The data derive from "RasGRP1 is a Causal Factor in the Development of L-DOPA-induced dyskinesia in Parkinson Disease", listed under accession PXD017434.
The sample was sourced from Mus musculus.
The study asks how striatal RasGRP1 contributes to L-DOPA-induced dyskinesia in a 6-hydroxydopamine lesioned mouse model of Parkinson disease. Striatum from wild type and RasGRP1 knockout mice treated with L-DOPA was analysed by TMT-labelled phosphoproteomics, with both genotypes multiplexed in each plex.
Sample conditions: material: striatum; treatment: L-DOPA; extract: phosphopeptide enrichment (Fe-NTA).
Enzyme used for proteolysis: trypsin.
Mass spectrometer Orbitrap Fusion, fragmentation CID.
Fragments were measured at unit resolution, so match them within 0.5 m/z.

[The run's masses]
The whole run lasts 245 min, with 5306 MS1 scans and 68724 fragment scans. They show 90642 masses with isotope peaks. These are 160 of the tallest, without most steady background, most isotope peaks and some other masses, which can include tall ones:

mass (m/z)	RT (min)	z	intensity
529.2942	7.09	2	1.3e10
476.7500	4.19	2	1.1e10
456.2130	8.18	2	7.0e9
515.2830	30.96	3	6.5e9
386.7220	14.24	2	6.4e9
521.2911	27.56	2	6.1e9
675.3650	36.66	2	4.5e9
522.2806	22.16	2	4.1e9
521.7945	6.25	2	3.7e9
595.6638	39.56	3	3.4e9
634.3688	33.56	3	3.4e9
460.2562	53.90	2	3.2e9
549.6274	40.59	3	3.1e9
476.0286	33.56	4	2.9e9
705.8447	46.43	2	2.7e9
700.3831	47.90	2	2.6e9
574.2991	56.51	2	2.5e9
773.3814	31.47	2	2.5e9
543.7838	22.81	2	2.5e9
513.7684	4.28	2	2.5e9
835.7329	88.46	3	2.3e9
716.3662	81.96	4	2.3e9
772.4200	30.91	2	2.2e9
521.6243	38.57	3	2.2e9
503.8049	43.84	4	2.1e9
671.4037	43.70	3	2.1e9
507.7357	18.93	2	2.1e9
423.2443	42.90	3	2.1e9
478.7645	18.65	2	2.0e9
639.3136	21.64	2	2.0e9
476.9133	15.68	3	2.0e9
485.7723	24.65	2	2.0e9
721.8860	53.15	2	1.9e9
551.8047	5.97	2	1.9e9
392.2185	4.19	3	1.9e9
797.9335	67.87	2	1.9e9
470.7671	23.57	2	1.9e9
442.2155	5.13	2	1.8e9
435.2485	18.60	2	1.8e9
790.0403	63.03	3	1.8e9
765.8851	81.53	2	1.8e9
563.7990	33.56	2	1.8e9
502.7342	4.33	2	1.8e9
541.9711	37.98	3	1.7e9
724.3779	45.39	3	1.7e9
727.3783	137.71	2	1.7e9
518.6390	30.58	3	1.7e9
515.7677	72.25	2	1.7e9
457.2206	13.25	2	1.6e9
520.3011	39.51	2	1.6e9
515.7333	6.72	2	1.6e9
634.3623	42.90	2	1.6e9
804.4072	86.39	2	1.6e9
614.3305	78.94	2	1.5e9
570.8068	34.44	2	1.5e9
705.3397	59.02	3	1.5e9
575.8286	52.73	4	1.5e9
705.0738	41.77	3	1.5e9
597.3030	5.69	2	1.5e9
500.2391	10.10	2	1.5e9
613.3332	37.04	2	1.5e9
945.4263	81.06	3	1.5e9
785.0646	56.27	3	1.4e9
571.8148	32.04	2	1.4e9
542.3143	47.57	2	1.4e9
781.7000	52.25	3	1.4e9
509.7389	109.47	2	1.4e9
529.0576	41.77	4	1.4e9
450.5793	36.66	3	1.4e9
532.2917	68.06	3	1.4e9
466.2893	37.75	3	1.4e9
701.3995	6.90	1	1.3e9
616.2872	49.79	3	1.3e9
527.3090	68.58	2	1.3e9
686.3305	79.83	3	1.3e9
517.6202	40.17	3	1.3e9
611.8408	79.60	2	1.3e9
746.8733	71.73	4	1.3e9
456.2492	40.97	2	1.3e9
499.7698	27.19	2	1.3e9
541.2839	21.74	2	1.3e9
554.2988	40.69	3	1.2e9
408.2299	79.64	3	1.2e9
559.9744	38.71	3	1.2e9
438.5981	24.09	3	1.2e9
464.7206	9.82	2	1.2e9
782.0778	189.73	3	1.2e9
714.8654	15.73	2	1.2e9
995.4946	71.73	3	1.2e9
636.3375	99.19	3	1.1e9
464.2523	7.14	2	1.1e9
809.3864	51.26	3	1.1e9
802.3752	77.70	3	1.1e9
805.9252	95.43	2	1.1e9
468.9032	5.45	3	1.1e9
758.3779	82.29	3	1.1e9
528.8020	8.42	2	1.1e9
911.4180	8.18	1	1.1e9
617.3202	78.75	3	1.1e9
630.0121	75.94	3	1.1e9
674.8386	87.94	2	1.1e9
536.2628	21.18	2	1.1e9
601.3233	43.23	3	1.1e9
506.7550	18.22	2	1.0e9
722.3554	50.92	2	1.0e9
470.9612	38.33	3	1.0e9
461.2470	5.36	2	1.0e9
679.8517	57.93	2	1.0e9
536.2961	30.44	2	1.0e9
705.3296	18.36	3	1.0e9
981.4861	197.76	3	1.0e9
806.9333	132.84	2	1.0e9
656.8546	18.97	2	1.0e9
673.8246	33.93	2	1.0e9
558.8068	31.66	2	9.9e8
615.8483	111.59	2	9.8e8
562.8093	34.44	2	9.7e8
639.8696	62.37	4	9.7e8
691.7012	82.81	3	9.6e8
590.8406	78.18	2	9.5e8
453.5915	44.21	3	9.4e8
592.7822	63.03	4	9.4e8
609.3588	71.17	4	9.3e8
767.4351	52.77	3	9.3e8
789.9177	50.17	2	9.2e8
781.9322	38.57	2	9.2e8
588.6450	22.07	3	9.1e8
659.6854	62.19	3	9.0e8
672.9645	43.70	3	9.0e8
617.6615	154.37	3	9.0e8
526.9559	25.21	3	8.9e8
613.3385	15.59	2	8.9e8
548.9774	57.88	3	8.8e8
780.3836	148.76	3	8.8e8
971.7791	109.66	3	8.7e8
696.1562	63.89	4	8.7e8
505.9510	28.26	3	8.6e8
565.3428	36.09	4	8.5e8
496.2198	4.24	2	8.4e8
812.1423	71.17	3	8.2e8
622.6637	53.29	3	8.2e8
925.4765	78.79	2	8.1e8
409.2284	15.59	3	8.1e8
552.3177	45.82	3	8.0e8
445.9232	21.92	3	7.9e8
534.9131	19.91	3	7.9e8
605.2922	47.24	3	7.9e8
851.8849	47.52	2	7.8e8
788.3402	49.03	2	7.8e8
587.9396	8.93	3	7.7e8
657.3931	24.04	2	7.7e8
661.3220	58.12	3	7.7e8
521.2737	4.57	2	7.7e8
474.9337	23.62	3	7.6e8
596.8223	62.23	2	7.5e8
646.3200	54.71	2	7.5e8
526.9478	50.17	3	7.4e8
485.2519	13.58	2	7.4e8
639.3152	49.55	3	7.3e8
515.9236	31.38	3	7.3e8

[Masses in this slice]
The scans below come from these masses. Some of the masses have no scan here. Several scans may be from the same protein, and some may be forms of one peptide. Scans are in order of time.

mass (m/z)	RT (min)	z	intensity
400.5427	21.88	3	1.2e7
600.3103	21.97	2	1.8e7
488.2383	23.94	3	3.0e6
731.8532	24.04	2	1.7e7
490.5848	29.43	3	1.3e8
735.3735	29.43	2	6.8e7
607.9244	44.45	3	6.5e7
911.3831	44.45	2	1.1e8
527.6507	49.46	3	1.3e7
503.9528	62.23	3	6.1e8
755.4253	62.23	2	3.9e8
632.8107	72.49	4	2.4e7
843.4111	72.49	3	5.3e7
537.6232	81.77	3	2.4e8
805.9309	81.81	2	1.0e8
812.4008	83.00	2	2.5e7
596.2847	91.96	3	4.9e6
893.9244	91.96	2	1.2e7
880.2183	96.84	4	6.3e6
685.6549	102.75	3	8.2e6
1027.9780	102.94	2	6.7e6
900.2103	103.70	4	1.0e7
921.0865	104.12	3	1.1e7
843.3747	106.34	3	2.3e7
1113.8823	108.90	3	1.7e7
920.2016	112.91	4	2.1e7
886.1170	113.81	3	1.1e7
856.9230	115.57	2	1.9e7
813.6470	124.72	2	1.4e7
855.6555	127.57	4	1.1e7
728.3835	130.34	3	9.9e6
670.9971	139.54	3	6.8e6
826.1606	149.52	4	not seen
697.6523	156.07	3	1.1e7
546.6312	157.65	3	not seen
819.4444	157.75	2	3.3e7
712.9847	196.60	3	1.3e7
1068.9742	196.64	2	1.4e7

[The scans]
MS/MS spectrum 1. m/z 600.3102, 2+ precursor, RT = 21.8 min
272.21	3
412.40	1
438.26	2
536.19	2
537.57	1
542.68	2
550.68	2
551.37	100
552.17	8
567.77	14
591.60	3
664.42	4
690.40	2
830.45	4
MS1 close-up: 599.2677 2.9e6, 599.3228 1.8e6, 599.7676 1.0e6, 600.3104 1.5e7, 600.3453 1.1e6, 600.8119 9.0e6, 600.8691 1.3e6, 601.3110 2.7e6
Proposed peptides: {"[TMT6plex]-VTPHPS[Phospho]PR": "85%", "[TMT6plex]-VT[Phospho]PHPSPR": "5%"}
Positional isomers that this scan does not fully resolve.
Protein: Serine/threonine-protein kinase BRSK2 (Brsk2, Q69Z98)
Fragment matches (first sequence):
- y2, 272.21
- y4-H3PO4, 438.26
- y4, 536.19
- precursor-H3PO4^2, 551.37
- precursor-H2O^2, 591.60
- b4, 664.42
- b6-H3PO4, 830.45

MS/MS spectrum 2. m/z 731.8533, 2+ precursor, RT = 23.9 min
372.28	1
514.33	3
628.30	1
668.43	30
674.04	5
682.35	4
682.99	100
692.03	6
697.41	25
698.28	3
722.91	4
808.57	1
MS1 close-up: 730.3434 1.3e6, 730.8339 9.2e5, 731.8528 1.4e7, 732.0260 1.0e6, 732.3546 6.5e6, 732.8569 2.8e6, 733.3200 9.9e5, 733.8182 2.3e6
Proposed peptides: {"[TMT6plex]-AAGGAAS[Phospho]PGPGGGAR": "90%"}
Protein: OTU domain-containing protein 7A (Otud7a, Q8R554)
Fragment matches:
- b2, 372.28
- y6, 514.33
- b6, 628.30
- y8, 668.43
- precursor-H3PO4^2, 682.99
- b7-H3PO4, 697.41
- b7-H3PO4 iso1, 698.28
- precursor-H2O^2, 722.91
- y10-H3PO4, 808.57

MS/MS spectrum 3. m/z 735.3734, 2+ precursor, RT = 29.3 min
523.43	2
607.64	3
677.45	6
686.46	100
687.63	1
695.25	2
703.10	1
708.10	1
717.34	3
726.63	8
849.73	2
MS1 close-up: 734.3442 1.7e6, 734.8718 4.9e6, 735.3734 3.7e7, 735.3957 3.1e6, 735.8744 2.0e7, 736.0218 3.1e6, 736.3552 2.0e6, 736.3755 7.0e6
Proposed peptides: {"[TMT6plex]-S[Phospho]HSLEGSSK[TMT6plex]": "40%", "[TMT6plex]-SHS[Phospho]LEGSSK[TMT6plex]": "40%", "another sequence or form": "20%"}
Positional isomers that this scan does not fully resolve.
Protein: Disks large-associated protein 2 (Dlgap2, Q8BJ42), if the peptide is right
Fragment matches (first sequence):
- b3-H3PO4, 523.43
- precursor-H3PO4^2, 686.46
- b4-NH3, 717.34

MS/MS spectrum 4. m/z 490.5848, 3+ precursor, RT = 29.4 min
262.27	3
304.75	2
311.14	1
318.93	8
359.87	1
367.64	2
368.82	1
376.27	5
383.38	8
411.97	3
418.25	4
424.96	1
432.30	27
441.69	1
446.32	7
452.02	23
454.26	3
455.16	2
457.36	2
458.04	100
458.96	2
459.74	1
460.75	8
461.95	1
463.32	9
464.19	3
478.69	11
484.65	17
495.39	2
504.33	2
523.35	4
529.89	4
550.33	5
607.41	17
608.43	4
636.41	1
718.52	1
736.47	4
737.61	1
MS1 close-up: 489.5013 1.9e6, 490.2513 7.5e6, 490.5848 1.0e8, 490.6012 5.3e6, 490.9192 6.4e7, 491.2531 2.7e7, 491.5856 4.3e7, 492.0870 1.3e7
Proposed peptides: {"[TMT6plex]-SHS[Phospho]LEGSSK[TMT6plex]": "70%", "[TMT6plex]-S[Phospho]HSLEGSSK[TMT6plex]": "25%"}
Positional isomers that this scan does not fully resolve.
Protein: Disks large-associated protein 2 (Dlgap2, Q8BJ42)
Fragment matches (first sequence):
- b3-H3PO4^2, 262.27
- b4-H3PO4^2, 318.93
- y1, 376.27
- b5-H3PO4^2, 383.38
- b6-H3PO4^2, 411.97
- b5^2, 432.30
- y2-NH3, 446.32
- b2, 454.26
- precursor-H3PO4^3, 458.04
- b6^2, 460.75
- y2, 463.32
- y2 iso1, 464.19
- precursor-H2O^3, 484.65
- b7^2, 504.33
- b3-H3PO4, 523.35
- y3, 550.33
- y4, 607.41
- y4 iso1, 608.43
- b4-H3PO4, 636.41
- y5, 736.47
- y5 iso1, 737.61

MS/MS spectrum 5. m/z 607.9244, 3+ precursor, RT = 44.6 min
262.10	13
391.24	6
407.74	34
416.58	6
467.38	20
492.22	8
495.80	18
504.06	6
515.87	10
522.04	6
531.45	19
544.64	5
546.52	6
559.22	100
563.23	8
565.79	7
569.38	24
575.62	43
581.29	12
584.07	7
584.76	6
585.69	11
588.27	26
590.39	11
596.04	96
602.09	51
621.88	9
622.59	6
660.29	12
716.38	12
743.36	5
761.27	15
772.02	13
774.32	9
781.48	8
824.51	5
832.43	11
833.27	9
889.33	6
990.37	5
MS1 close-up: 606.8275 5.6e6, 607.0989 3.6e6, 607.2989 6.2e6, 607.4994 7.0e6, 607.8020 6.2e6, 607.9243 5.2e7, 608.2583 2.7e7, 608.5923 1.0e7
Proposed peptides: {"[TMT6plex]-SDVETATDS[Phospho]DTESR": "95%"}
Protein: Disks large-associated protein 2 (Dlgap2, Q8BJ42)
Fragment matches:
- y2, 262.10
- y3, 391.24
- b7^2, 467.38
- y4, 492.22
- y8^2, 495.80
- b8-H2O^2, 515.87
- y9^2 or b3, 531.45
- b9-H3PO4^2, 559.22
- precursor-H3PO4^3, 575.62
- precursor-H2O^3, 602.09
- b4, 660.29
- b11^2, 716.38
- b5-H2O, 743.36
- b5, 761.27
- b12-H2O^2, 772.02
- y6, 774.32
- b13^2, 824.51
- b6, 832.43
- y7, 889.33
- y8, 990.37

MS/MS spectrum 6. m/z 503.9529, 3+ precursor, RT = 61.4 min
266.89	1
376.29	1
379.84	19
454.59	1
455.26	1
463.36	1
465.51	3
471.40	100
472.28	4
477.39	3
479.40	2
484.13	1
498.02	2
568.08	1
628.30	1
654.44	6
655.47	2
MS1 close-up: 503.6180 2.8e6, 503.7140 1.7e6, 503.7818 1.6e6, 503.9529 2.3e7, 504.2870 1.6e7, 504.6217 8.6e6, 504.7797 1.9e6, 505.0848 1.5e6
Proposed peptides: {"[TMT6plex]-IIES[Phospho]PERK[TMT6plex]": "98%"}
Protein: Disks large-associated protein 2 (Dlgap2, Q8BJ42)
Fragment matches:
- y4^2, 379.84
- precursor-H3PO4^3, 471.40
- precursor-H2O^3, 498.02
- b4-H3PO4, 654.44
- b4-H3PO4 iso1, 655.47

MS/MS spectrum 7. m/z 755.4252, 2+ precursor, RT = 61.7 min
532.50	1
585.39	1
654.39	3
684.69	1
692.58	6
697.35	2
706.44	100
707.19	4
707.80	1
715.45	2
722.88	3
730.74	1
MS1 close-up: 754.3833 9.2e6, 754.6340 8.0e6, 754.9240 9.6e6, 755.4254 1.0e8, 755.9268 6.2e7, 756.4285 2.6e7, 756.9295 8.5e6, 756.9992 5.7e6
Proposed peptides: {"[TMT6plex]-IIES[Phospho]PERK[TMT6plex]": "90%"}
Protein: Disks large-associated protein 2 (Dlgap2, Q8BJ42)
Fragment matches:
- b4-H3PO4, 654.39
- precursor-H3PO4^2, 706.44

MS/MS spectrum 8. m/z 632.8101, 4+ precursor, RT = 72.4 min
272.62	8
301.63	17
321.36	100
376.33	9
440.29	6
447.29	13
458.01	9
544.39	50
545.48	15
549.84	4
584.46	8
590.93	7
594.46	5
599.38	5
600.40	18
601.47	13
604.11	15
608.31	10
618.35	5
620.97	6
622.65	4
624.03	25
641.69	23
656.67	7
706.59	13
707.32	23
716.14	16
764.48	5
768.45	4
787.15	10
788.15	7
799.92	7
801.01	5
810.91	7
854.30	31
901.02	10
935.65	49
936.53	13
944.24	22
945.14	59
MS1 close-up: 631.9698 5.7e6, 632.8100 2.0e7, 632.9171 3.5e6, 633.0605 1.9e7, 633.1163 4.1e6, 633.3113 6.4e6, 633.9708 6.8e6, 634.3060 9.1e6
Proposed peptides: {"[TMT6plex]-RSSQPS[Phospho]PT[Phospho]TVPASDSPPAK[TMT6plex]": "30%", "[TMT6plex]-RSSQPS[Phospho]PTT[Phospho]VPASDSPPAK[TMT6plex]": "30%", "[TMT6plex]-RSS[Phospho]QPS[Phospho]PTTVPASDSPPAK[TMT6plex]": "10%", "[TMT6plex]-RS[Phospho]SQPS[Phospho]PTTVPASDSPPAK[TMT6plex]": "10%", "another sequence or form": "20%"}
Positional isomers that this scan does not fully resolve.
Protein: MAP7 domain-containing protein 1 (Map7d1, A2AJI0), if the peptide is right
Fragment matches (first sequence):
- y3^2, 272.62
- y4^2, 321.36
- y1, 376.33
- y2, 447.29
- y3, 544.39
- y3 iso1, 545.48
- y9^2, 549.84
- y10^2, 599.38
- precursor-H3PO4^4, 608.31
- y4 or y11-NH3^2, 641.69
- b10^2, 716.14
- b11^2, 764.48
- b5-NH3, 768.45
- b12^2, 799.92
- b6-H3PO4, 854.30
- b14^2, 901.02
- b16-H3PO4^2 or b15^2, 944.24

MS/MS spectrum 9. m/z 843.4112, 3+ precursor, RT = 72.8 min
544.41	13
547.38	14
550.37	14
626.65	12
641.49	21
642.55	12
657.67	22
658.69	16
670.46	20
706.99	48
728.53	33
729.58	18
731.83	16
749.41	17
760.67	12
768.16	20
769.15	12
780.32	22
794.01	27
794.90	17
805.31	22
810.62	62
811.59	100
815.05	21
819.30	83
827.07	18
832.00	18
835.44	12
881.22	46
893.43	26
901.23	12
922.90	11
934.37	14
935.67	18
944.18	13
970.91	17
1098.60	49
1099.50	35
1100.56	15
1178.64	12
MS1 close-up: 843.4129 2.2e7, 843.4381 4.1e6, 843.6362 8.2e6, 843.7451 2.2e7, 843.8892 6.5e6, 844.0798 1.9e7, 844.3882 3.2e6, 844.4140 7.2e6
Proposed peptides: {"[TMT6plex]-RSSQPS[Phospho]PTTVPASDS[Phospho]PPAK[TMT6plex]": "15%", "[TMT6plex]-RSSQPS[Phospho]PTTVPAS[Phospho]DSPPAK[TMT6plex]": "15%", "[TMT6plex]-RS[Phospho]SQPS[Phospho]PTTVPASDSPPAK[TMT6plex]": "10%", "[TMT6plex]-RSS[Phospho]QPS[Phospho]PTTVPASDSPPAK[TMT6plex]": "5%", "another sequence or form": "55%"}
Positional isomers that this scan does not fully resolve.
Protein: MAP7 domain-containing protein 1 (Map7d1, A2AJI0), if the peptide is right
Fragment matches (first sequence):
- y3, 544.41
- b9^2 or b10-H3PO4^2, 626.65
- y4, 641.49
- b4-H2O, 670.46
- precursor-H3PO4^3, 810.62
- b6-H2O, 934.37
- b16-H3PO4^2 or b15^2, 944.18
- y9, 1178.64

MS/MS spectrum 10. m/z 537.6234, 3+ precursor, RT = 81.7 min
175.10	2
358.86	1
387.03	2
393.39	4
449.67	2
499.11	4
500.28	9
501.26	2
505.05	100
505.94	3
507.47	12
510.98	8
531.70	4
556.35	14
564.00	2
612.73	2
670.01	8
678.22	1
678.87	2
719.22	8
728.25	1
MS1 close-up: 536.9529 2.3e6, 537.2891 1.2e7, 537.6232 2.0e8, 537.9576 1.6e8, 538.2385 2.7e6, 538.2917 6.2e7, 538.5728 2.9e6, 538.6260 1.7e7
Proposed peptides: {"[TMT6plex]-EK[TMT6plex]S[Phospho]LDLPDR": "99%"}
Protein: Disks large-associated protein 2 (Dlgap2, Q8BJ42)
Fragment matches:
- y3, 387.03
- b3-H3PO4^2, 393.39
- b4^2, 499.11
- y4, 500.28
- y4 iso1, 501.26
- precursor-H3PO4^3, 505.05
- b5-H3PO4^2, 507.47
- precursor-H2O^3, 531.70
- b5^2, 556.35
- b6-H3PO4^2, 564.00
- b8-H3PO4^2, 670.01
- b8^2, 719.22
- y6, 728.25

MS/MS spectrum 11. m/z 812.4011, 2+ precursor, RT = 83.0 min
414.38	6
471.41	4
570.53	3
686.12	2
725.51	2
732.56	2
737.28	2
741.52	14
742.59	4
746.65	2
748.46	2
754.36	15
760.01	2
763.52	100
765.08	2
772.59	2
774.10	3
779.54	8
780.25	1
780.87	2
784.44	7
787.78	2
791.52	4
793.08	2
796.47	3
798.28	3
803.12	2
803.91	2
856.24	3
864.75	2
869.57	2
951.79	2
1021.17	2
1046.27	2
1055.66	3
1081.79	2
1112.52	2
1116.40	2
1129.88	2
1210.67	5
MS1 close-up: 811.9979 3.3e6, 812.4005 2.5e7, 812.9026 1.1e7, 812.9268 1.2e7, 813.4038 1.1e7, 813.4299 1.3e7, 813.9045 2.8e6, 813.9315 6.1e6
Proposed peptides: {"[TMT6plex]-ATS[Phospho]VGDQLEAPAR": "80%", "[TMT6plex]-AT[Phospho]SVGDQLEAPAR": "20%"}
Positional isomers that this scan does not fully resolve.
Protein: Phospholipid-transporting ATPase IB (Atp8a2, P98200)
Fragment matches (first sequence):
- y4, 414.38
- b3-H3PO4, 471.41
- b4-H3PO4, 570.53
- b5, 725.51
- precursor-H3PO4^2, 763.52
- y7, 784.44
- y10, 1055.66
- b9, 1210.67

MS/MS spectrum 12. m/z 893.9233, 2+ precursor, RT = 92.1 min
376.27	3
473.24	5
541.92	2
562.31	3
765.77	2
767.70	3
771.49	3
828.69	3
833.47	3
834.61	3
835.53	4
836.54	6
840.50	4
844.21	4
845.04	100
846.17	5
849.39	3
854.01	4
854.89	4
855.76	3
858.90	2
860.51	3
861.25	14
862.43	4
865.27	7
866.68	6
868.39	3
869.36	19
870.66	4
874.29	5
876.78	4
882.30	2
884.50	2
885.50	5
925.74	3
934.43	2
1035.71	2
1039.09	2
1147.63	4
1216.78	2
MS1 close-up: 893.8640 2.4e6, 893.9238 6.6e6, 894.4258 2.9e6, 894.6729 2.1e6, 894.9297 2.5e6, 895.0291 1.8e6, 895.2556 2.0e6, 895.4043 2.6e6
Proposed peptides: {"[TMT6plex]-QDS[Phospho]NVNEEWK[TMT6plex]": "99%"}
Protein: Phosphoinositide 3-kinase regulatory subunit 4 (Pik3r4, Q8VD65)
Fragment matches:
- y1, 376.27
- b2, 473.24
- y2, 562.31
- precursor-H3PO4^2, 845.04
- b6-H3PO4, 869.36
- y5, 934.43
- y7, 1147.63
- y8-H3PO4, 1216.78

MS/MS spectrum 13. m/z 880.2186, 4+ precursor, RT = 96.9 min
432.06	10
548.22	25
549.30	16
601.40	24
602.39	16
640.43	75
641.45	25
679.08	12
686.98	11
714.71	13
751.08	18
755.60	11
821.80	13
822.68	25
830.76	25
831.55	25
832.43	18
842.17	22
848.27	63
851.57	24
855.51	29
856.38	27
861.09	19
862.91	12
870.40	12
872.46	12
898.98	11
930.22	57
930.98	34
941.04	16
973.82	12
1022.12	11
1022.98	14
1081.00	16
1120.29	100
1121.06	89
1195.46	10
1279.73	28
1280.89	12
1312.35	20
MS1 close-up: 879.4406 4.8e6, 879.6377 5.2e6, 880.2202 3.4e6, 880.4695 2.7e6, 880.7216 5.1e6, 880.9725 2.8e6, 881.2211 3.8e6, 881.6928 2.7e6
Proposed peptides: {"[TMT6plex]-AAEEK[TMT6plex]EPAAPAS[Phospho]PAPSPVPSPTPAQPQK[TMT6plex]": "40%", "[TMT6plex]-AAEEK[TMT6plex]EPAAPASPAPS[Phospho]PVPSPTPAQPQK[TMT6plex]": "20%", "another sequence or form": "40%"}
Positional isomers that this scan does not fully resolve.
Protein: MAP7 domain-containing protein 1 (Map7d1, A2AJI0), if the peptide is right
Fragment matches (first sequence):
- y3, 601.40
- y10^2, 640.43
- y14^2, 830.76
- b14^2, 930.22
- b16^2, 1022.12
- b18^2, 1120.29
- y10, 1279.73
- y10 iso1, 1280.89

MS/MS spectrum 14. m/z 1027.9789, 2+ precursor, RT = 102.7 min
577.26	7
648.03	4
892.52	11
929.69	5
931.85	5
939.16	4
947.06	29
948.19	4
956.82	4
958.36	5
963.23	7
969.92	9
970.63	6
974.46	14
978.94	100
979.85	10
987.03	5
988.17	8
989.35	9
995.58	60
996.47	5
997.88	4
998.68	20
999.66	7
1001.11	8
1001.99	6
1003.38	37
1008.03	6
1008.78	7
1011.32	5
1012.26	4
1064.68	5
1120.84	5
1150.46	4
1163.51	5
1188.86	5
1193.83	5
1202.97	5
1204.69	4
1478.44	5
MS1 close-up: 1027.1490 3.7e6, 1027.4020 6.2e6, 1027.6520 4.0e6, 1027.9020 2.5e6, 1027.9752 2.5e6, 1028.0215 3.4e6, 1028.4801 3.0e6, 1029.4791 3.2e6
Proposed peptides: {"[TMT6plex]-GGLYNS[Phospho]M[Oxidation]DSLDSNK[TMT6plex]": "45%", "[TMT6plex]-GGLY[Phospho]NSM[Oxidation]DSLDSNK[TMT6plex]": "10%", "another sequence or form": "45%"}
Positional isomers that this scan does not fully resolve.
Protein: Disks large-associated protein 2 (Dlgap2, Q8BJ42), if the peptide is right
Fragment matches (first sequence):
- y3, 577.26
- y6, 892.52
- precursor-H3PO4^2, 978.94
- y7-H2O, 989.35
- b8, 1163.51
- b11, 1478.44

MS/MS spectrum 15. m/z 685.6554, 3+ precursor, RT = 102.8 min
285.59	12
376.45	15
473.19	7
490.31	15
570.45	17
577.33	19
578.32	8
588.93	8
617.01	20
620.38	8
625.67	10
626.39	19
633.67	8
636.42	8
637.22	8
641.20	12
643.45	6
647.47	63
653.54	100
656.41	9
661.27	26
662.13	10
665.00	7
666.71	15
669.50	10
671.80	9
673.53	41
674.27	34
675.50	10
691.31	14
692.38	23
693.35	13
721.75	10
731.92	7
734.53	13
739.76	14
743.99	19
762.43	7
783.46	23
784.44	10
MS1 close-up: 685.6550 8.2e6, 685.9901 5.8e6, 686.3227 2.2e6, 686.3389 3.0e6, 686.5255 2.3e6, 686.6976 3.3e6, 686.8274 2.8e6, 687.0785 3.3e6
Proposed peptides: {"[TMT6plex]-GGLYNSM[Oxidation]DS[Phospho]LDSNK[TMT6plex]": "50%", "[TMT6plex]-GGLYNS[Phospho]M[Oxidation]DSLDSNK[TMT6plex]": "40%"}
Positional isomers that this scan does not fully resolve.
Protein: Disks large-associated protein 2 (Dlgap2, Q8BJ42)
Fragment matches (first sequence):
- y2, 490.31
- y3, 577.33
- y3 iso1, 578.32
- b4, 620.38
- b9^2, 625.67
- y9^2, 661.27
- y10-H3PO4^2, 669.50
- b10-H2O^2, 673.53
- y4, 692.38
- y4 iso1, 693.35
- b12-H3PO4^2 or b5, 734.53
- b11^2, 739.76
- b12^2, 783.46

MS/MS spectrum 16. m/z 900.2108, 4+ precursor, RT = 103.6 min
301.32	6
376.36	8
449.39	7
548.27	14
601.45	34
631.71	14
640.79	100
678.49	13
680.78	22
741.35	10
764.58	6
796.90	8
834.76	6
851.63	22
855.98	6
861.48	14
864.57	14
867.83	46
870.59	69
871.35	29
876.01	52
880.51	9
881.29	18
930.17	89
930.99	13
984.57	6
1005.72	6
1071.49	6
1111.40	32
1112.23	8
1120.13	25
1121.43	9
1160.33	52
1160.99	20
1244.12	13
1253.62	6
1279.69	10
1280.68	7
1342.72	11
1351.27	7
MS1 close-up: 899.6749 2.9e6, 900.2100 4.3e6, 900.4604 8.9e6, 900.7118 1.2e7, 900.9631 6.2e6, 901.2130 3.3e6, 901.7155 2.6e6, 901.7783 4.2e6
Proposed peptides: {"[TMT6plex]-AAEEK[TMT6plex]EPAAPAS[Phospho]PAPSPVPS[Phospho]PTPAQPQK[TMT6plex]": "50%", "[TMT6plex]-AAEEK[TMT6plex]EPAAPAS[Phospho]PAPS[Phospho]PVPSPTPAQPQK[TMT6plex]": "30%", "[TMT6plex]-AAEEK[TMT6plex]EPAAPAS[Phospho]PAPSPVPSPT[Phospho]PAQPQK[TMT6plex]": "5%"}
Positional isomers that this scan does not fully resolve.
Protein: MAP7 domain-containing protein 1 (Map7d1, A2AJI0)
Fragment matches (first sequence):
- y1, 376.36
- y6^2, 449.39
- y8^2, 548.27
- y3, 601.45
- y9^2 or y10-H3PO4^2, 631.71
- b9^2, 678.49
- y10^2 or y11-H3PO4^2, 680.78
- b12-H3PO4^2, 796.90
- y14-H2O^2, 861.48
- y14^2, 870.59
- precursor-H3PO4^4, 876.01
- y6-NH3, 880.51
- b14-H3PO4^2, 881.29
- b14^2, 930.17
- b18-H3PO4^2, 1071.49
- b18-H2O^2, 1111.40

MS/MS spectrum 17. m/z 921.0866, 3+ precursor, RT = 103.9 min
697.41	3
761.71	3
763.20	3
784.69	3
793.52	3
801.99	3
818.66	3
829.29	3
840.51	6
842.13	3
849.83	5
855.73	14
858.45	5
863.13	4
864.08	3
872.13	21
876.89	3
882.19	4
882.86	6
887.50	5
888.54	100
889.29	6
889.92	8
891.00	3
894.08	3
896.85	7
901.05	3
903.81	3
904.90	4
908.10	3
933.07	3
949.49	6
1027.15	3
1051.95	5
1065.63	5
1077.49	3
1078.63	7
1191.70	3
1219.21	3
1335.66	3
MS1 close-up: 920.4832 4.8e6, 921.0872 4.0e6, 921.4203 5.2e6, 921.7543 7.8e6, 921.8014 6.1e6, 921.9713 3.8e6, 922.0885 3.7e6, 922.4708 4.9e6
Proposed peptides: {"[TMT6plex]-MVSSEGS[Phospho]TESEHLEGMEAGQK[TMT6plex]": "40%", "[TMT6plex]-MVSS[Phospho]EGSTESEHLEGMEAGQK[TMT6plex]": "15%", "[TMT6plex]-MVS[Phospho]SEGSTESEHLEGMEAGQK[TMT6plex]": "15%", "[TMT6plex]-MVSSEGSTES[Phospho]EHLEGMEAGQK[TMT6plex]": "10%", "another sequence or form": "20%"}
Positional isomers that this scan does not fully resolve.
Protein: Liprin-alpha-2 (Ppfia2, Q8BSS9)
Fragment matches (first sequence):
- b13-H3PO4^2, 793.52
- precursor-H3PO4^3, 888.54
- y7, 949.49
- b18-H3PO4^2, 1051.95
- b17^2, 1065.63
- y8, 1078.63
- y9, 1191.70
- b11-H3PO4, 1335.66

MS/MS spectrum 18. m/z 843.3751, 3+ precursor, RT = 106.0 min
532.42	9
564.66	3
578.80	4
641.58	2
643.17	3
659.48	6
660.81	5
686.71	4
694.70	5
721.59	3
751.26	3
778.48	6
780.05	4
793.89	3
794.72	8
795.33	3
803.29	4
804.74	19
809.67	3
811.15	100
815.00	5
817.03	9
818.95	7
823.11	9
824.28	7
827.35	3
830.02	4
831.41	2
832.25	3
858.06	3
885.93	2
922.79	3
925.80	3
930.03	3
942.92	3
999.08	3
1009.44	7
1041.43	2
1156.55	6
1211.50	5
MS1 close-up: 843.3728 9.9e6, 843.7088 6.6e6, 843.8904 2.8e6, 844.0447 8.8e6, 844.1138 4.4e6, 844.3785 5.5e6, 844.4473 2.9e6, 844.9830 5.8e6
Proposed peptides: {"[TMT6plex]-C[Carbamidomethyl]SS[Phospho]IGVQDSEFPDHQPYPR": "50%", "[TMT6plex]-C[Carbamidomethyl]S[Phospho]SIGVQDSEFPDHQPYPR": "45%"}
Positional isomers that this scan does not fully resolve.
Protein: Disks large-associated protein 2 (Dlgap2, Q8BJ42)
Fragment matches (first sequence):
- y4, 532.42
- b4-H3PO4, 659.48
- precursor-H3PO4^3, 811.15
- b14-H3PO4^2, 885.93
- y8, 1009.44
- b7, 1041.43

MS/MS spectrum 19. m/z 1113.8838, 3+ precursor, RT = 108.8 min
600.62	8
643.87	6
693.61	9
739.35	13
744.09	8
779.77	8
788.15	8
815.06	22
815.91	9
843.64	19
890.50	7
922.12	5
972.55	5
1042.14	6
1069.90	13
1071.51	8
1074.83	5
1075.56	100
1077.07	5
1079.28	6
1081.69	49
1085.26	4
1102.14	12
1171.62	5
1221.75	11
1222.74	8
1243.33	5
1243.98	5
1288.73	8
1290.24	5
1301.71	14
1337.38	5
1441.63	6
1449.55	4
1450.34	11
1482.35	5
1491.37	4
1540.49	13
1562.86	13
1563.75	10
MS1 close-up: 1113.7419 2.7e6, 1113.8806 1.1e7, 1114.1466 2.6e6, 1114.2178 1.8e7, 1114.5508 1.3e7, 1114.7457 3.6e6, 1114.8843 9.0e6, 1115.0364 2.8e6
Proposed peptides: {"[TMT6plex]-TTSK[TMT6plex]PLISVTAQSSTES[Phospho]TQDAYQDSR": "25%", "[TMT6plex]-TTSK[TMT6plex]PLISVTAQSS[Phospho]TESTQDAYQDSR": "25%", "[TMT6plex]-TTSK[TMT6plex]PLISVTAQSST[Phospho]ESTQDAYQDSR": "15%", "[TMT6plex]-TTSK[TMT6plex]PLISVTAQSSTEST[Phospho]QDAYQDSR": "15%", "another sequence or form": "20%"}
Positional isomers that this scan does not fully resolve.
Protein: Disks large-associated protein 2 (Dlgap2, Q8BJ42), if the peptide is right
Fragment matches (first sequence):
- b7^2, 600.62
- b8^2, 643.87
- b9^2, 693.61
- y6, 739.35
- b10^2, 744.09
- b11^2, 779.77
- b12^2, 843.64
- precursor-H3PO4^3, 1081.69
- b19^2, 1243.98
- b23^2, 1482.35

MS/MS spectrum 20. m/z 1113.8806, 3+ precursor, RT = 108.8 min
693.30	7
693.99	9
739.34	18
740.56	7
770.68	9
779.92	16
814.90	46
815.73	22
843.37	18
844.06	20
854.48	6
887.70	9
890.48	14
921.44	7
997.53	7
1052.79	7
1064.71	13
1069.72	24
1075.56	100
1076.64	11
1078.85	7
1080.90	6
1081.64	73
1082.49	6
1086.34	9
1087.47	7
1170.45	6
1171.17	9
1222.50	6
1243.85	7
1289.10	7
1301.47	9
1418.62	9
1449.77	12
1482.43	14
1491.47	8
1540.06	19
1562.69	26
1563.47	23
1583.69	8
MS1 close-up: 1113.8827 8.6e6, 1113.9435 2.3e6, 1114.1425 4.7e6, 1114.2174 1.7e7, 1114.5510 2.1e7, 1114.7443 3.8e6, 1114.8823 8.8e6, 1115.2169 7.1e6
Proposed peptides: {"[TMT6plex]-TTSK[TMT6plex]PLISVTAQSS[Phospho]TESTQDAYQDSR": "40%", "[TMT6plex]-TTSK[TMT6plex]PLISVTAQS[Phospho]STESTQDAYQDSR": "20%", "[TMT6plex]-TTSK[TMT6plex]PLISVTAQSST[Phospho]ESTQDAYQDSR": "10%", "[TMT6plex]-TTSK[TMT6plex]PLISVTAQSSTES[Phospho]TQDAYQDSR": "5%", "another sequence or form": "25%"}
Positional isomers that this scan does not fully resolve.
Protein: Disks large-associated protein 2 (Dlgap2, Q8BJ42), if the peptide is right
Fragment matches (first sequence):
- b9^2, 693.30
- y6, 739.34
- b11^2, 779.92
- y7, 854.48
- b14-H3PO4^2, 921.44
- b6-NH3, 1069.72
- y20-H3PO4^2, 1078.85
- precursor-H3PO4^3, 1081.64
- y10, 1170.45
- b19^2, 1243.85
- b20^2, 1301.47
- b22^2, 1418.62
- b23^2, 1482.43
- b24^2 or b11-H2O, 1540.06
- b25^2, 1583.69

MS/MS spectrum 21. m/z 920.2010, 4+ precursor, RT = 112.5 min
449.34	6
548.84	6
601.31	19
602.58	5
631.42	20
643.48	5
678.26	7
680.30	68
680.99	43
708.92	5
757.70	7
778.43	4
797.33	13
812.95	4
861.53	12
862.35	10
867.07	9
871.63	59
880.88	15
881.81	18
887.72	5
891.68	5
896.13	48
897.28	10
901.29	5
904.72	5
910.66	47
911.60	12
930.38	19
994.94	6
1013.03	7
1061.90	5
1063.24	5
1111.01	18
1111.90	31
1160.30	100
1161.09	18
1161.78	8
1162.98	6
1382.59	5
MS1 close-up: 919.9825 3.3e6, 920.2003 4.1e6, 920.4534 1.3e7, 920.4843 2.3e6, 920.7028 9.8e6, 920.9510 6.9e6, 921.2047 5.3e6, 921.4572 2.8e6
Proposed peptides: {"[TMT6plex]-AAEEK[TMT6plex]EPAAPAS[Phospho]PAPS[Phospho]PVPSPT[Phospho]PAQPQK[TMT6plex]": "45%", "[TMT6plex]-AAEEK[TMT6plex]EPAAPAS[Phospho]PAPS[Phospho]PVPS[Phospho]PTPAQPQK[TMT6plex]": "35%", "another sequence or form": "20%"}
Positional isomers that this scan does not fully resolve.
Protein: MAP7 domain-containing protein 1 (Map7d1, A2AJI0)
Fragment matches (first sequence):
- y6^2, 449.34
- y3, 601.31
- y10-H3PO4^2, 631.42
- y10^2, 680.30
- y12^2, 778.43
- b12-H3PO4^2, 797.33
- y13-H3PO4^2, 812.95
- y14-H3PO4^2, 861.53
- b14-H3PO4^2, 880.88
- precursor-H3PO4^4, 896.13
- y14^2, 910.66
- b14^2, 930.38
- y16^2, 994.94
- b16-H3PO4^2, 1013.03
- b18-H3PO4^2 or b17^2, 1111.01
- b18^2, 1160.30

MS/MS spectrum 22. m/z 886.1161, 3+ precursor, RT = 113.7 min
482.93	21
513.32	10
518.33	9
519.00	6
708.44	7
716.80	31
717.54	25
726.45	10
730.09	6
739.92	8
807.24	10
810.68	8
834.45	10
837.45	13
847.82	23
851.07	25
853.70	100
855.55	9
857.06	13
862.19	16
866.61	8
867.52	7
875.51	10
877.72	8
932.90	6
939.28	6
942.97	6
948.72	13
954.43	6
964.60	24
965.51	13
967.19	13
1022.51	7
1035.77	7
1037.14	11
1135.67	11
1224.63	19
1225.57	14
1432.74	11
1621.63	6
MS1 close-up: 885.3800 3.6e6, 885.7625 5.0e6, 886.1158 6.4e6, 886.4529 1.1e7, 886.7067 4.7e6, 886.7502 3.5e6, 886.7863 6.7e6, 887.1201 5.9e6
Proposed peptides: {"[TMT6plex]-TVNT[Phospho]VESLAPGGADAPGPAEHK[TMT6plex]": "50%", "[TMT6plex]-T[Phospho]VNTVESLAPGGADAPGPAEHK[TMT6plex]": "35%", "[TMT6plex]-TVNTVES[Phospho]LAPGGADAPGPAEHK[TMT6plex]": "5%"}
Positional isomers that this scan does not fully resolve.
Protein: OTU domain-containing protein 7A (Otud7a, Q8R554)
Fragment matches (first sequence):
- y7^2, 482.93
- y2, 513.32
- y8^2, 518.33
- y13^2, 716.80
- b5-H3PO4, 726.45
- y5, 810.68
- precursor-H3PO4^3, 853.70
- b6-H3PO4, 855.55
- y7, 964.60
- y7 iso1, 965.51
- b7-H2O, 1022.51
- y8, 1035.77
- b8-H2O, 1135.67
- b9, 1224.63
- b9 iso1, 1225.57
- y13, 1432.74
- b14, 1621.63

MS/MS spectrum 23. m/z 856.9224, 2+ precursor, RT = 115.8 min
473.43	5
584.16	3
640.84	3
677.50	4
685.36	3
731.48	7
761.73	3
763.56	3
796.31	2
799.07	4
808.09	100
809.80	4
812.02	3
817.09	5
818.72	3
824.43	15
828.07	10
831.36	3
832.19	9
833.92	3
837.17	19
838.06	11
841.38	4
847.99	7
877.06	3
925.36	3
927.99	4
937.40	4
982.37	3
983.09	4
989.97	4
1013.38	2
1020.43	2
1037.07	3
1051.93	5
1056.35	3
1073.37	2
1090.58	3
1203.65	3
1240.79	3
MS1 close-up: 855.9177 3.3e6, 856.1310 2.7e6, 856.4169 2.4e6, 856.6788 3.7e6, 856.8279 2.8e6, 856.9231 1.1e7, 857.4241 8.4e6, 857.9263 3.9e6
Proposed peptides: no peptide assigned

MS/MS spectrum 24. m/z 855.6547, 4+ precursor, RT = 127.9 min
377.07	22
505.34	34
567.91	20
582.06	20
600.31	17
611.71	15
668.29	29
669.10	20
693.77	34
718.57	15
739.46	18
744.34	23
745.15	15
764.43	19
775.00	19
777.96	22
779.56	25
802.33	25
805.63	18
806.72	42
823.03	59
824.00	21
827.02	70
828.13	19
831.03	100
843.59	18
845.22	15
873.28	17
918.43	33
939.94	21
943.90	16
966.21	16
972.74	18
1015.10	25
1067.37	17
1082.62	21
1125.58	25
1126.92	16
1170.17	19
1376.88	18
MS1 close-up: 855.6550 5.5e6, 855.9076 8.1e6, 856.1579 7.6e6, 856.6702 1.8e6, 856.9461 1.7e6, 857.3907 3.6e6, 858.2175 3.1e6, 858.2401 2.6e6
Proposed peptides: {"[TMT6plex]-TTSK[TMT6plex]PLISVTAQS[Phospho]S[Phospho]TESTQDAYQDSR": "15%", "[TMT6plex]-TTSK[TMT6plex]PLISVTAQSS[Phospho]T[Phospho]ESTQDAYQDSR": "10%", "[TMT6plex]-TTSK[TMT6plex]PLISVTAQSS[Phospho]TES[Phospho]TQDAYQDSR": "5%", "[TMT6plex]-TTSK[TMT6plex]PLISVTAQS[Phospho]ST[Phospho]ESTQDAYQDSR": "5%", "another sequence or form": "65%"}
Positional isomers that this scan does not fully resolve.
Protein: Disks large-associated protein 2 (Dlgap2, Q8BJ42), if the peptide is right
Fragment matches (first sequence):
- y3, 377.07
- y4, 505.34
- b7^2, 600.31
- y5, 668.29
- b9^2, 693.77
- y6, 739.46
- b11^2, 779.56
- precursor-H3PO4^4, 831.03
- b12^2, 843.59
- y18^2, 1067.37
- b16^2, 1125.58
- b21^2, 1376.88

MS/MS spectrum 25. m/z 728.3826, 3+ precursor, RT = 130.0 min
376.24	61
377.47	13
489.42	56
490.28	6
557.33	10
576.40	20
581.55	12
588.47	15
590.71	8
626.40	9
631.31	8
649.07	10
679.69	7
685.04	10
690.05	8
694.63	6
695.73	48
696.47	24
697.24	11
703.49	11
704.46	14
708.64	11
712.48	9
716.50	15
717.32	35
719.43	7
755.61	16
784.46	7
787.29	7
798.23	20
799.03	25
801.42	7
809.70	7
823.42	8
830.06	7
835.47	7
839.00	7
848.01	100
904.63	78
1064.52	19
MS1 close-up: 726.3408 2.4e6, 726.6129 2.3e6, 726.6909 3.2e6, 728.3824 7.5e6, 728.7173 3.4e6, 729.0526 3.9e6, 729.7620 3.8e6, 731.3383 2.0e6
Proposed peptides: {"[TMT6plex]-QAQS[Phospho]PSGVSSEVEVLK[TMT6plex]": "75%", "[TMT6plex]-QAQSPS[Phospho]GVSSEVEVLK[TMT6plex]": "10%", "another sequence or form": "15%"}
Positional isomers that this scan does not fully resolve.
Protein: Liprin-alpha-2 (Ppfia2, Q8BSS9)
Fragment matches (first sequence):
- y1, 376.24
- y2, 489.42
- y2 iso1, 490.28
- b3, 557.33
- b9^2, 576.40
- y3, 588.47
- b4-H3PO4, 626.40
- b12-H3PO4^2, 685.04
- precursor-H3PO4^3, 695.73
- y4, 717.32
- b13^2, 798.23
- b14-H3PO4^2, 799.03
- b14-H2O^2, 839.00
- b14^2, 848.01
- b15^2, 904.63
- b8, 1064.52

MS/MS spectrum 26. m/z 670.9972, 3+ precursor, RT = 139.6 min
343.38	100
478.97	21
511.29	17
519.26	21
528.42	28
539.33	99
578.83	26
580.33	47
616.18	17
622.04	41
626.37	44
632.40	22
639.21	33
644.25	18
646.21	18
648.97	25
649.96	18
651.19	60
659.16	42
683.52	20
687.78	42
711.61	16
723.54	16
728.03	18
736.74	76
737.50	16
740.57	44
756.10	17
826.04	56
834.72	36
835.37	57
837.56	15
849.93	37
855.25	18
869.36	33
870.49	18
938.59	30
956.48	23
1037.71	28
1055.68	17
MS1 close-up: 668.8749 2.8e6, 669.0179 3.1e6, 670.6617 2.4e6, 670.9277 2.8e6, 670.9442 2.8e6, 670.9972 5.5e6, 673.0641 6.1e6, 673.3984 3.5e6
Proposed peptides: {"[TMT6plex]-S[Phospho]MEVLSVTDGGSPVPAR": "65%", "[TMT6plex]-SMEVLS[Phospho]VTDGGSPVPAR": "30%"}
Positional isomers that this scan does not fully resolve.
Protein: Serine/threonine-protein kinase BRSK2 (Brsk2, Q69Z98)
Fragment matches (first sequence):
- y3, 343.38
- y10^2, 478.97
- y5, 539.33
- b8^2, 578.83
- b10-H3PO4^2, 616.18
- y6, 626.37
- b11-H3PO4^2, 644.25
- y7, 683.52
- b12-H3PO4^2, 687.78
- b12-H2O^2, 728.03
- b12^2 or b13-H3PO4^2, 736.74
- y8, 740.57
- b14-H2O^2, 826.04
- b14^2, 835.37
- b5, 869.36
- b5 iso1, 870.49
- b6 or y10, 956.48
- y11 or b7, 1055.68

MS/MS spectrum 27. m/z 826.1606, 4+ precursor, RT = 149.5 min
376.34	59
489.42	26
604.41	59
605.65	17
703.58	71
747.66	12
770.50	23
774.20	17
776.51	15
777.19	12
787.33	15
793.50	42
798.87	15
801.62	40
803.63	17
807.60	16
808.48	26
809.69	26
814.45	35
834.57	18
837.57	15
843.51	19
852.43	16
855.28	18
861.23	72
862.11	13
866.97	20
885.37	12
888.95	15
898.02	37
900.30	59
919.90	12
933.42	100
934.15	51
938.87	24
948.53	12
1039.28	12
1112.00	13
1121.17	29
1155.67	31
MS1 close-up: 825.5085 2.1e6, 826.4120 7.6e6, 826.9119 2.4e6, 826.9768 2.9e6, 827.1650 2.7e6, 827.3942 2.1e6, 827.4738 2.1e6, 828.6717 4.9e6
Proposed peptides: {"[TMT6plex]-SNTK[TMT6plex]GSVC[Carbamidomethyl]DGSY[Phospho]APDYSLSAVDLK[TMT6plex]": "30%", "[TMT6plex]-SNTK[TMT6plex]GSVC[Carbamidomethyl]DGS[Phospho]YAPDYSLSAVDLK[TMT6plex]": "25%", "[TMT6plex]-SNTK[TMT6plex]GS[Phospho]VC[Carbamidomethyl]DGSYAPDYSLSAVDLK[TMT6plex]": "20%", "[TMT6plex]-S[Phospho]NTK[TMT6plex]GSVC[Carbamidomethyl]DGSYAPDYSLSAVDLK[TMT6plex]": "10%"}
Positional isomers that this scan does not fully resolve.
Protein: Dual specificity calcium/calmodulin-dependent 3',5'-cyclic nucleotide phosphodiesterase 1A (Pde1a, Q61481)
Fragment matches (first sequence):
- y1, 376.34
- y2, 489.42
- y3, 604.41
- y4, 703.58
- b11^2, 776.51
- y6-H2O, 843.51
- y13-H2O^2, 866.97
- b12-H2O^2, 888.95
- b12^2, 898.02
- y14^2, 919.90
- b13^2, 933.42
- b16-H2O^2, 1112.00
- b16^2, 1121.17
- b17-H2O^2, 1155.67

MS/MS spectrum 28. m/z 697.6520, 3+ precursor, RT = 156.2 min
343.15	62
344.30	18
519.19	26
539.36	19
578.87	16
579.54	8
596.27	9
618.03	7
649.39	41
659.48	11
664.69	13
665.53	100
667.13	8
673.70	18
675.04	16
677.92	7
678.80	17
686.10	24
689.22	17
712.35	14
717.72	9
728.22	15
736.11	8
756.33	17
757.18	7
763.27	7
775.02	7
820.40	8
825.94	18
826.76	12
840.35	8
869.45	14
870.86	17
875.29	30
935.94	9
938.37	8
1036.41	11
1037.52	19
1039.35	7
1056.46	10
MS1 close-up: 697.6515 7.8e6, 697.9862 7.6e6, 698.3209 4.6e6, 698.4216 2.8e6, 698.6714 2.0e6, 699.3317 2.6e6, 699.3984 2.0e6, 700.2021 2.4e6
Proposed peptides: {"[TMT6plex]-S[Phospho]MEVLSVTDGGS[Phospho]PVPAR": "95%", "[TMT6plex]-SMEVLS[Phospho]VTDGGS[Phospho]PVPAR": "5%"}
Positional isomers that this scan does not fully resolve.
Protein: Serine/threonine-protein kinase BRSK2 (Brsk2, Q69Z98)
Fragment matches (first sequence):
- y3, 343.15
- y10^2 or y11-H3PO4^2, 519.19
- y5, 539.36
- b8^2, 578.87
- y13-H2O^2, 659.48
- y14^2, 717.72
- b4, 756.33
- b4 iso1, 757.18
- y7, 763.27
- y8, 820.40
- b5, 869.45
- y10, 1036.41
- b7-H2O or y11-H3PO4, 1037.52

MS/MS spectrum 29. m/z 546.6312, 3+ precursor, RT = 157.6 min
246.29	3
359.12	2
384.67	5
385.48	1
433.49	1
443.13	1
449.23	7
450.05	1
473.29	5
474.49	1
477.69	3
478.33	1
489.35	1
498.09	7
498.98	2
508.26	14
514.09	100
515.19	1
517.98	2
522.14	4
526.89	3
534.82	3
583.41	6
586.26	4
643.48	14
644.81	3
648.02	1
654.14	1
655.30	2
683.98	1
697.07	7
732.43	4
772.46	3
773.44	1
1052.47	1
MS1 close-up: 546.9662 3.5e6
Proposed peptides: {"[TMT6plex]-VAS[Phospho]VSLEGLNLAR": "75%", "[TMT6plex]-VASVS[Phospho]LEGLNLAR": "25%"}
Positional isomers that this scan does not fully resolve.
Protein: Liprin-alpha-2 (Ppfia2, Q8BSS9)
Fragment matches (first sequence):
- y2, 246.29
- b6-H3PO4^2, 384.67
- b7-H3PO4^2, 449.23
- y4, 473.29
- precursor-H3PO4^3, 514.09
- b8-H2O^2, 517.98
- b8^2, 526.89
- b9^2, 583.41
- y5, 586.26
- y6, 643.48
- b11^2, 697.07
- b12^2, 732.43
- y7, 772.46
- y7 iso1, 773.44

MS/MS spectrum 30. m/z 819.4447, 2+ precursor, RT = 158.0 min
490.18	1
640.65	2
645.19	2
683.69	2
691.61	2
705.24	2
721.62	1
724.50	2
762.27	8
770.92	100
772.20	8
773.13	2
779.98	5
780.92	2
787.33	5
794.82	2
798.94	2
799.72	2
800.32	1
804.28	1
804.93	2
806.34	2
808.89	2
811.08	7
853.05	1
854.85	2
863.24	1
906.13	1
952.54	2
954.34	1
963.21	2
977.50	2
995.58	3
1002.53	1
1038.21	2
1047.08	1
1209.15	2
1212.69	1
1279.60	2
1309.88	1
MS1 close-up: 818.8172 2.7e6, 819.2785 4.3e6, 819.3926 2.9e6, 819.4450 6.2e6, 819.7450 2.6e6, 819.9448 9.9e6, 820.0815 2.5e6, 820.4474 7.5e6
Proposed peptides: {"[TMT6plex]-VASVS[Phospho]LEGLNLAR": "60%", "[TMT6plex]-VAS[Phospho]VSLEGLNLAR": "30%"}
Positional isomers that this scan does not fully resolve.
Protein: Liprin-alpha-2 (Ppfia2, Q8BSS9)
Fragment matches (first sequence):
- precursor-H3PO4^2, 770.92
- y7, 772.20
- y7 iso1, 773.13
- b7-H2O, 977.50
- b7, 995.58

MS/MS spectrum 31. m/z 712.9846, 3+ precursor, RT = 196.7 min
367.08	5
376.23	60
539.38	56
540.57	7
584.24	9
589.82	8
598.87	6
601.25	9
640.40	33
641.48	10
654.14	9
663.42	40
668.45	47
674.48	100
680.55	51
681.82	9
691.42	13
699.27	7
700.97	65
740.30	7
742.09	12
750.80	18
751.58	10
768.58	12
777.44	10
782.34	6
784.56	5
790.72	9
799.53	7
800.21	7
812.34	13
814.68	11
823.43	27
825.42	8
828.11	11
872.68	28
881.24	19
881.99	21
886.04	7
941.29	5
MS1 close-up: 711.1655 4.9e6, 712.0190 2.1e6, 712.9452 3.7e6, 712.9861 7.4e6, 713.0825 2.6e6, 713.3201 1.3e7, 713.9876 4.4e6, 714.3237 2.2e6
Proposed peptides: {"[Acetyl]-GS[Phospho]TDTDIEELENATYK[TMT6plex]": "55%", "[Acetyl]-GST[Phospho]DTDIEELENATYK[TMT6plex]": "30%", "[Acetyl]-GSTDT[Phospho]DIEELENATYK[TMT6plex]": "15%"}
Positional isomers that this scan does not fully resolve.
Protein: Dual specificity calcium/calmodulin-dependent 3',5'-cyclic nucleotide phosphodiesterase 1A (Pde1a, Q61481)
Fragment matches (first sequence):
- y1, 376.23
- y2, 539.38
- y2 iso1, 540.57
- b5, 584.24
- y8-H2O^2, 589.82
- y8^2, 598.87
- b6-H3PO4, 601.25
- y3, 640.40
- y3 iso1, 641.48
- y9^2, 663.42
- precursor-H3PO4^3, 680.55
- b6, 699.27
- b13-H2O^2, 740.30
- b14-H3PO4^2, 750.80
- y11-H2O^2, 768.58
- y11^2, 777.44
- b7, 812.34
- y5, 825.42
- y12^2, 828.11
- b15^2, 881.24
- b8, 941.29

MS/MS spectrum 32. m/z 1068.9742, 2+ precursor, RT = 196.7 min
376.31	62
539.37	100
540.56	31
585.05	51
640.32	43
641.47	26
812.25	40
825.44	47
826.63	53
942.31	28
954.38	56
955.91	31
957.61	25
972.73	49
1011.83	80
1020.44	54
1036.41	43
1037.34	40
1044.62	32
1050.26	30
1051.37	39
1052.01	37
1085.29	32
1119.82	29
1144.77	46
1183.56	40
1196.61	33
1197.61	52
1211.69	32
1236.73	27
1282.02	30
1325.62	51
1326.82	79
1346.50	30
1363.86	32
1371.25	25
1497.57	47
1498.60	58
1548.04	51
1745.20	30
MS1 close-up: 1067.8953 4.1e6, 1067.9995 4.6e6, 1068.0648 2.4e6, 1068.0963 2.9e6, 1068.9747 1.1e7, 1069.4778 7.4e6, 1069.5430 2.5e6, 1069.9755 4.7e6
Proposed peptides: {"[Acetyl]-GS[Phospho]TDTDIEELENATYK[TMT6plex]": "50%", "[Acetyl]-GST[Phospho]DTDIEELENATYK[TMT6plex]": "25%", "[Acetyl]-GSTDT[Phospho]DIEELENATYK[TMT6plex]": "20%"}
Positional isomers that this scan does not fully resolve.
Protein: Dual specificity calcium/calmodulin-dependent 3',5'-cyclic nucleotide phosphodiesterase 1A (Pde1a, Q61481)
Fragment matches (first sequence):
- y1, 376.31
- y2, 539.37
- y2 iso1, 540.56
- y3, 640.32
- b7, 812.25
- y5, 825.44
- y6, 954.38
- precursor-H3PO4^2, 1020.44
- b10, 1183.56
- y8, 1196.61
- y9, 1325.62
- b13, 1497.57

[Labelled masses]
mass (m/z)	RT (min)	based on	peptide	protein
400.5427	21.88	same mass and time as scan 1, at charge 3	[TMT6plex]-VTPHPS[Phospho]PR (site uncertain)	Brsk2
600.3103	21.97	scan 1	[TMT6plex]-VTPHPS[Phospho]PR (site uncertain)	Brsk2
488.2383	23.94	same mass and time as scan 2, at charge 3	[TMT6plex]-AAGGAAS[Phospho]PGPGGGAR	Otud7a
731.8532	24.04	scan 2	[TMT6plex]-AAGGAAS[Phospho]PGPGGGAR	Otud7a
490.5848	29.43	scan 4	[TMT6plex]-SHS[Phospho]LEGSSK[TMT6plex] (site uncertain)	Dlgap2
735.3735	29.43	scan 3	[TMT6plex]-S[Phospho]HSLEGSSK[TMT6plex] (only a guess)	Dlgap2, if the peptide is right
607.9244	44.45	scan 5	[TMT6plex]-SDVETATDS[Phospho]DTESR	Dlgap2
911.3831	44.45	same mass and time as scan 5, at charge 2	[TMT6plex]-SDVETATDS[Phospho]DTESR	Dlgap2
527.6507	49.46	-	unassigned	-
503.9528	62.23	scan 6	[TMT6plex]-IIES[Phospho]PERK[TMT6plex]	Dlgap2
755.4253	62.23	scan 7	[TMT6plex]-IIES[Phospho]PERK[TMT6plex]	Dlgap2
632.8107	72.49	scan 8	[TMT6plex]-RSSQPS[Phospho]PT[Phospho]TVPASDSPPAK[TMT6plex] (only a guess)	Map7d1, if the peptide is right
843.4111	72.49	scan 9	[TMT6plex]-RSSQPS[Phospho]PTTVPASDS[Phospho]PPAK[TMT6plex] (only a guess)	Map7d1, if the peptide is right
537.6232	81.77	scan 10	[TMT6plex]-EK[TMT6plex]S[Phospho]LDLPDR	Dlgap2
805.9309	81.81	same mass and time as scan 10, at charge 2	[TMT6plex]-EK[TMT6plex]S[Phospho]LDLPDR	Dlgap2
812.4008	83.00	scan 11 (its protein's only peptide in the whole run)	[TMT6plex]-ATS[Phospho]VGDQLEAPAR (site uncertain)	Atp8a2 (rests on one peptide)
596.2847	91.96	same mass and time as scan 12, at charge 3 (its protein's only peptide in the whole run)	[TMT6plex]-QDS[Phospho]NVNEEWK[TMT6plex]	Pik3r4 (rests on one peptide)
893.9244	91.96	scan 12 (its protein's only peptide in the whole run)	[TMT6plex]-QDS[Phospho]NVNEEWK[TMT6plex]	Pik3r4 (rests on one peptide)
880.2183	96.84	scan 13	[TMT6plex]-AAEEK[TMT6plex]EPAAPAS[Phospho]PAPSPVPSPTPAQPQK[TMT6plex] (only a guess)	Map7d1, if the peptide is right
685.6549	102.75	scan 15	[TMT6plex]-GGLYNSM[Oxidation]DS[Phospho]LDSNK[TMT6plex] (site uncertain)	Dlgap2
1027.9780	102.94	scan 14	[TMT6plex]-GGLYNS[Phospho]M[Oxidation]DSLDSNK[TMT6plex] (only a guess)	Dlgap2, if the peptide is right
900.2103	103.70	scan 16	[TMT6plex]-AAEEK[TMT6plex]EPAAPAS[Phospho]PAPSPVPS[Phospho]PTPAQPQK[TMT6plex] (site uncertain)	Map7d1
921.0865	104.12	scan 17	[TMT6plex]-MVSSEGS[Phospho]TESEHLEGMEAGQK[TMT6plex] (site uncertain)	Ppfia2
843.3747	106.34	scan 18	[TMT6plex]-C[Carbamidomethyl]SS[Phospho]IGVQDSEFPDHQPYPR (site uncertain)	Dlgap2
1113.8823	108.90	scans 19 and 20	[TMT6plex]-TTSK[TMT6plex]PLISVTAQSS[Phospho]TESTQDAYQDSR (only a guess)	Dlgap2, if the peptide is right
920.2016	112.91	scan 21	[TMT6plex]-AAEEK[TMT6plex]EPAAPAS[Phospho]PAPS[Phospho]PVPSPT[Phospho]PAQPQK[TMT6plex] (site uncertain)	Map7d1
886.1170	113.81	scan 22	[TMT6plex]-TVNT[Phospho]VESLAPGGADAPGPAEHK[TMT6plex] (site uncertain)	Otud7a
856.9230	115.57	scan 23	unassigned	-
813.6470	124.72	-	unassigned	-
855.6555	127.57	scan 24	[TMT6plex]-TTSK[TMT6plex]PLISVTAQS[Phospho]S[Phospho]TESTQDAYQDSR (only a guess)	Dlgap2, if the peptide is right
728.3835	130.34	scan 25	[TMT6plex]-QAQS[Phospho]PSGVSSEVEVLK[TMT6plex] (site uncertain)	Ppfia2
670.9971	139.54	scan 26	[TMT6plex]-S[Phospho]MEVLSVTDGGSPVPAR (site uncertain)	Brsk2
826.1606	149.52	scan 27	[TMT6plex]-SNTK[TMT6plex]GSVC[Carbamidomethyl]DGSY[Phospho]APDYSLSAVDLK[TMT6plex] (site uncertain)	Pde1a
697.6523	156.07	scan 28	[TMT6plex]-S[Phospho]MEVLSVTDGGS[Phospho]PVPAR (site uncertain)	Brsk2
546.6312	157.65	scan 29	[TMT6plex]-VAS[Phospho]VSLEGLNLAR (site uncertain)	Ppfia2
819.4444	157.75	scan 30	[TMT6plex]-VASVS[Phospho]LEGLNLAR (site uncertain)	Ppfia2
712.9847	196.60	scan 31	[Acetyl]-GS[Phospho]TDTDIEELENATYK[TMT6plex] (site uncertain)	Pde1a
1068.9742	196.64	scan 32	[Acetyl]-GS[Phospho]TDTDIEELENATYK[TMT6plex] (site uncertain)	Pde1a

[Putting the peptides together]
- Scans 1, 26 and 28: 2 peptides of Serine/threonine-protein kinase BRSK2 (Brsk2, Q69Z98). These scans cover residues 383-399 and 431-438 of its 735 residues.
- Scans 2 and 22: 2 peptides of OTU domain-containing protein 7A (Otud7a, Q8R554). These scans cover residues 743-757 and 826-847 of its 926 residues.
- Scans 4, 5, 6, 7, 10, 15 and 18: 6 peptides of Disks large-associated protein 2 (Dlgap2, Q8BJ42). These scans cover residues 246-254, 662-675, 718-750, 980-987 and 1010-1018 of its 1059 residues. Scans 3, 14, 19, 20 and 24 may belong here too.
- Scans 17, 25, 29 and 30: 3 peptides of Liprin-alpha-2 (Ppfia2, Q8BSS9). These scans cover residues 160-175, 230-250 and 685-697 of its 1257 residues.
- Scans 27, 31 and 32: 2 peptides of Dual specificity calcium/calmodulin-dependent 3',5'-cyclic nucleotide phosphodiesterase 1A (Pde1a, Q61481). These scans cover residues 2-17 and 475-498 of its 545 residues.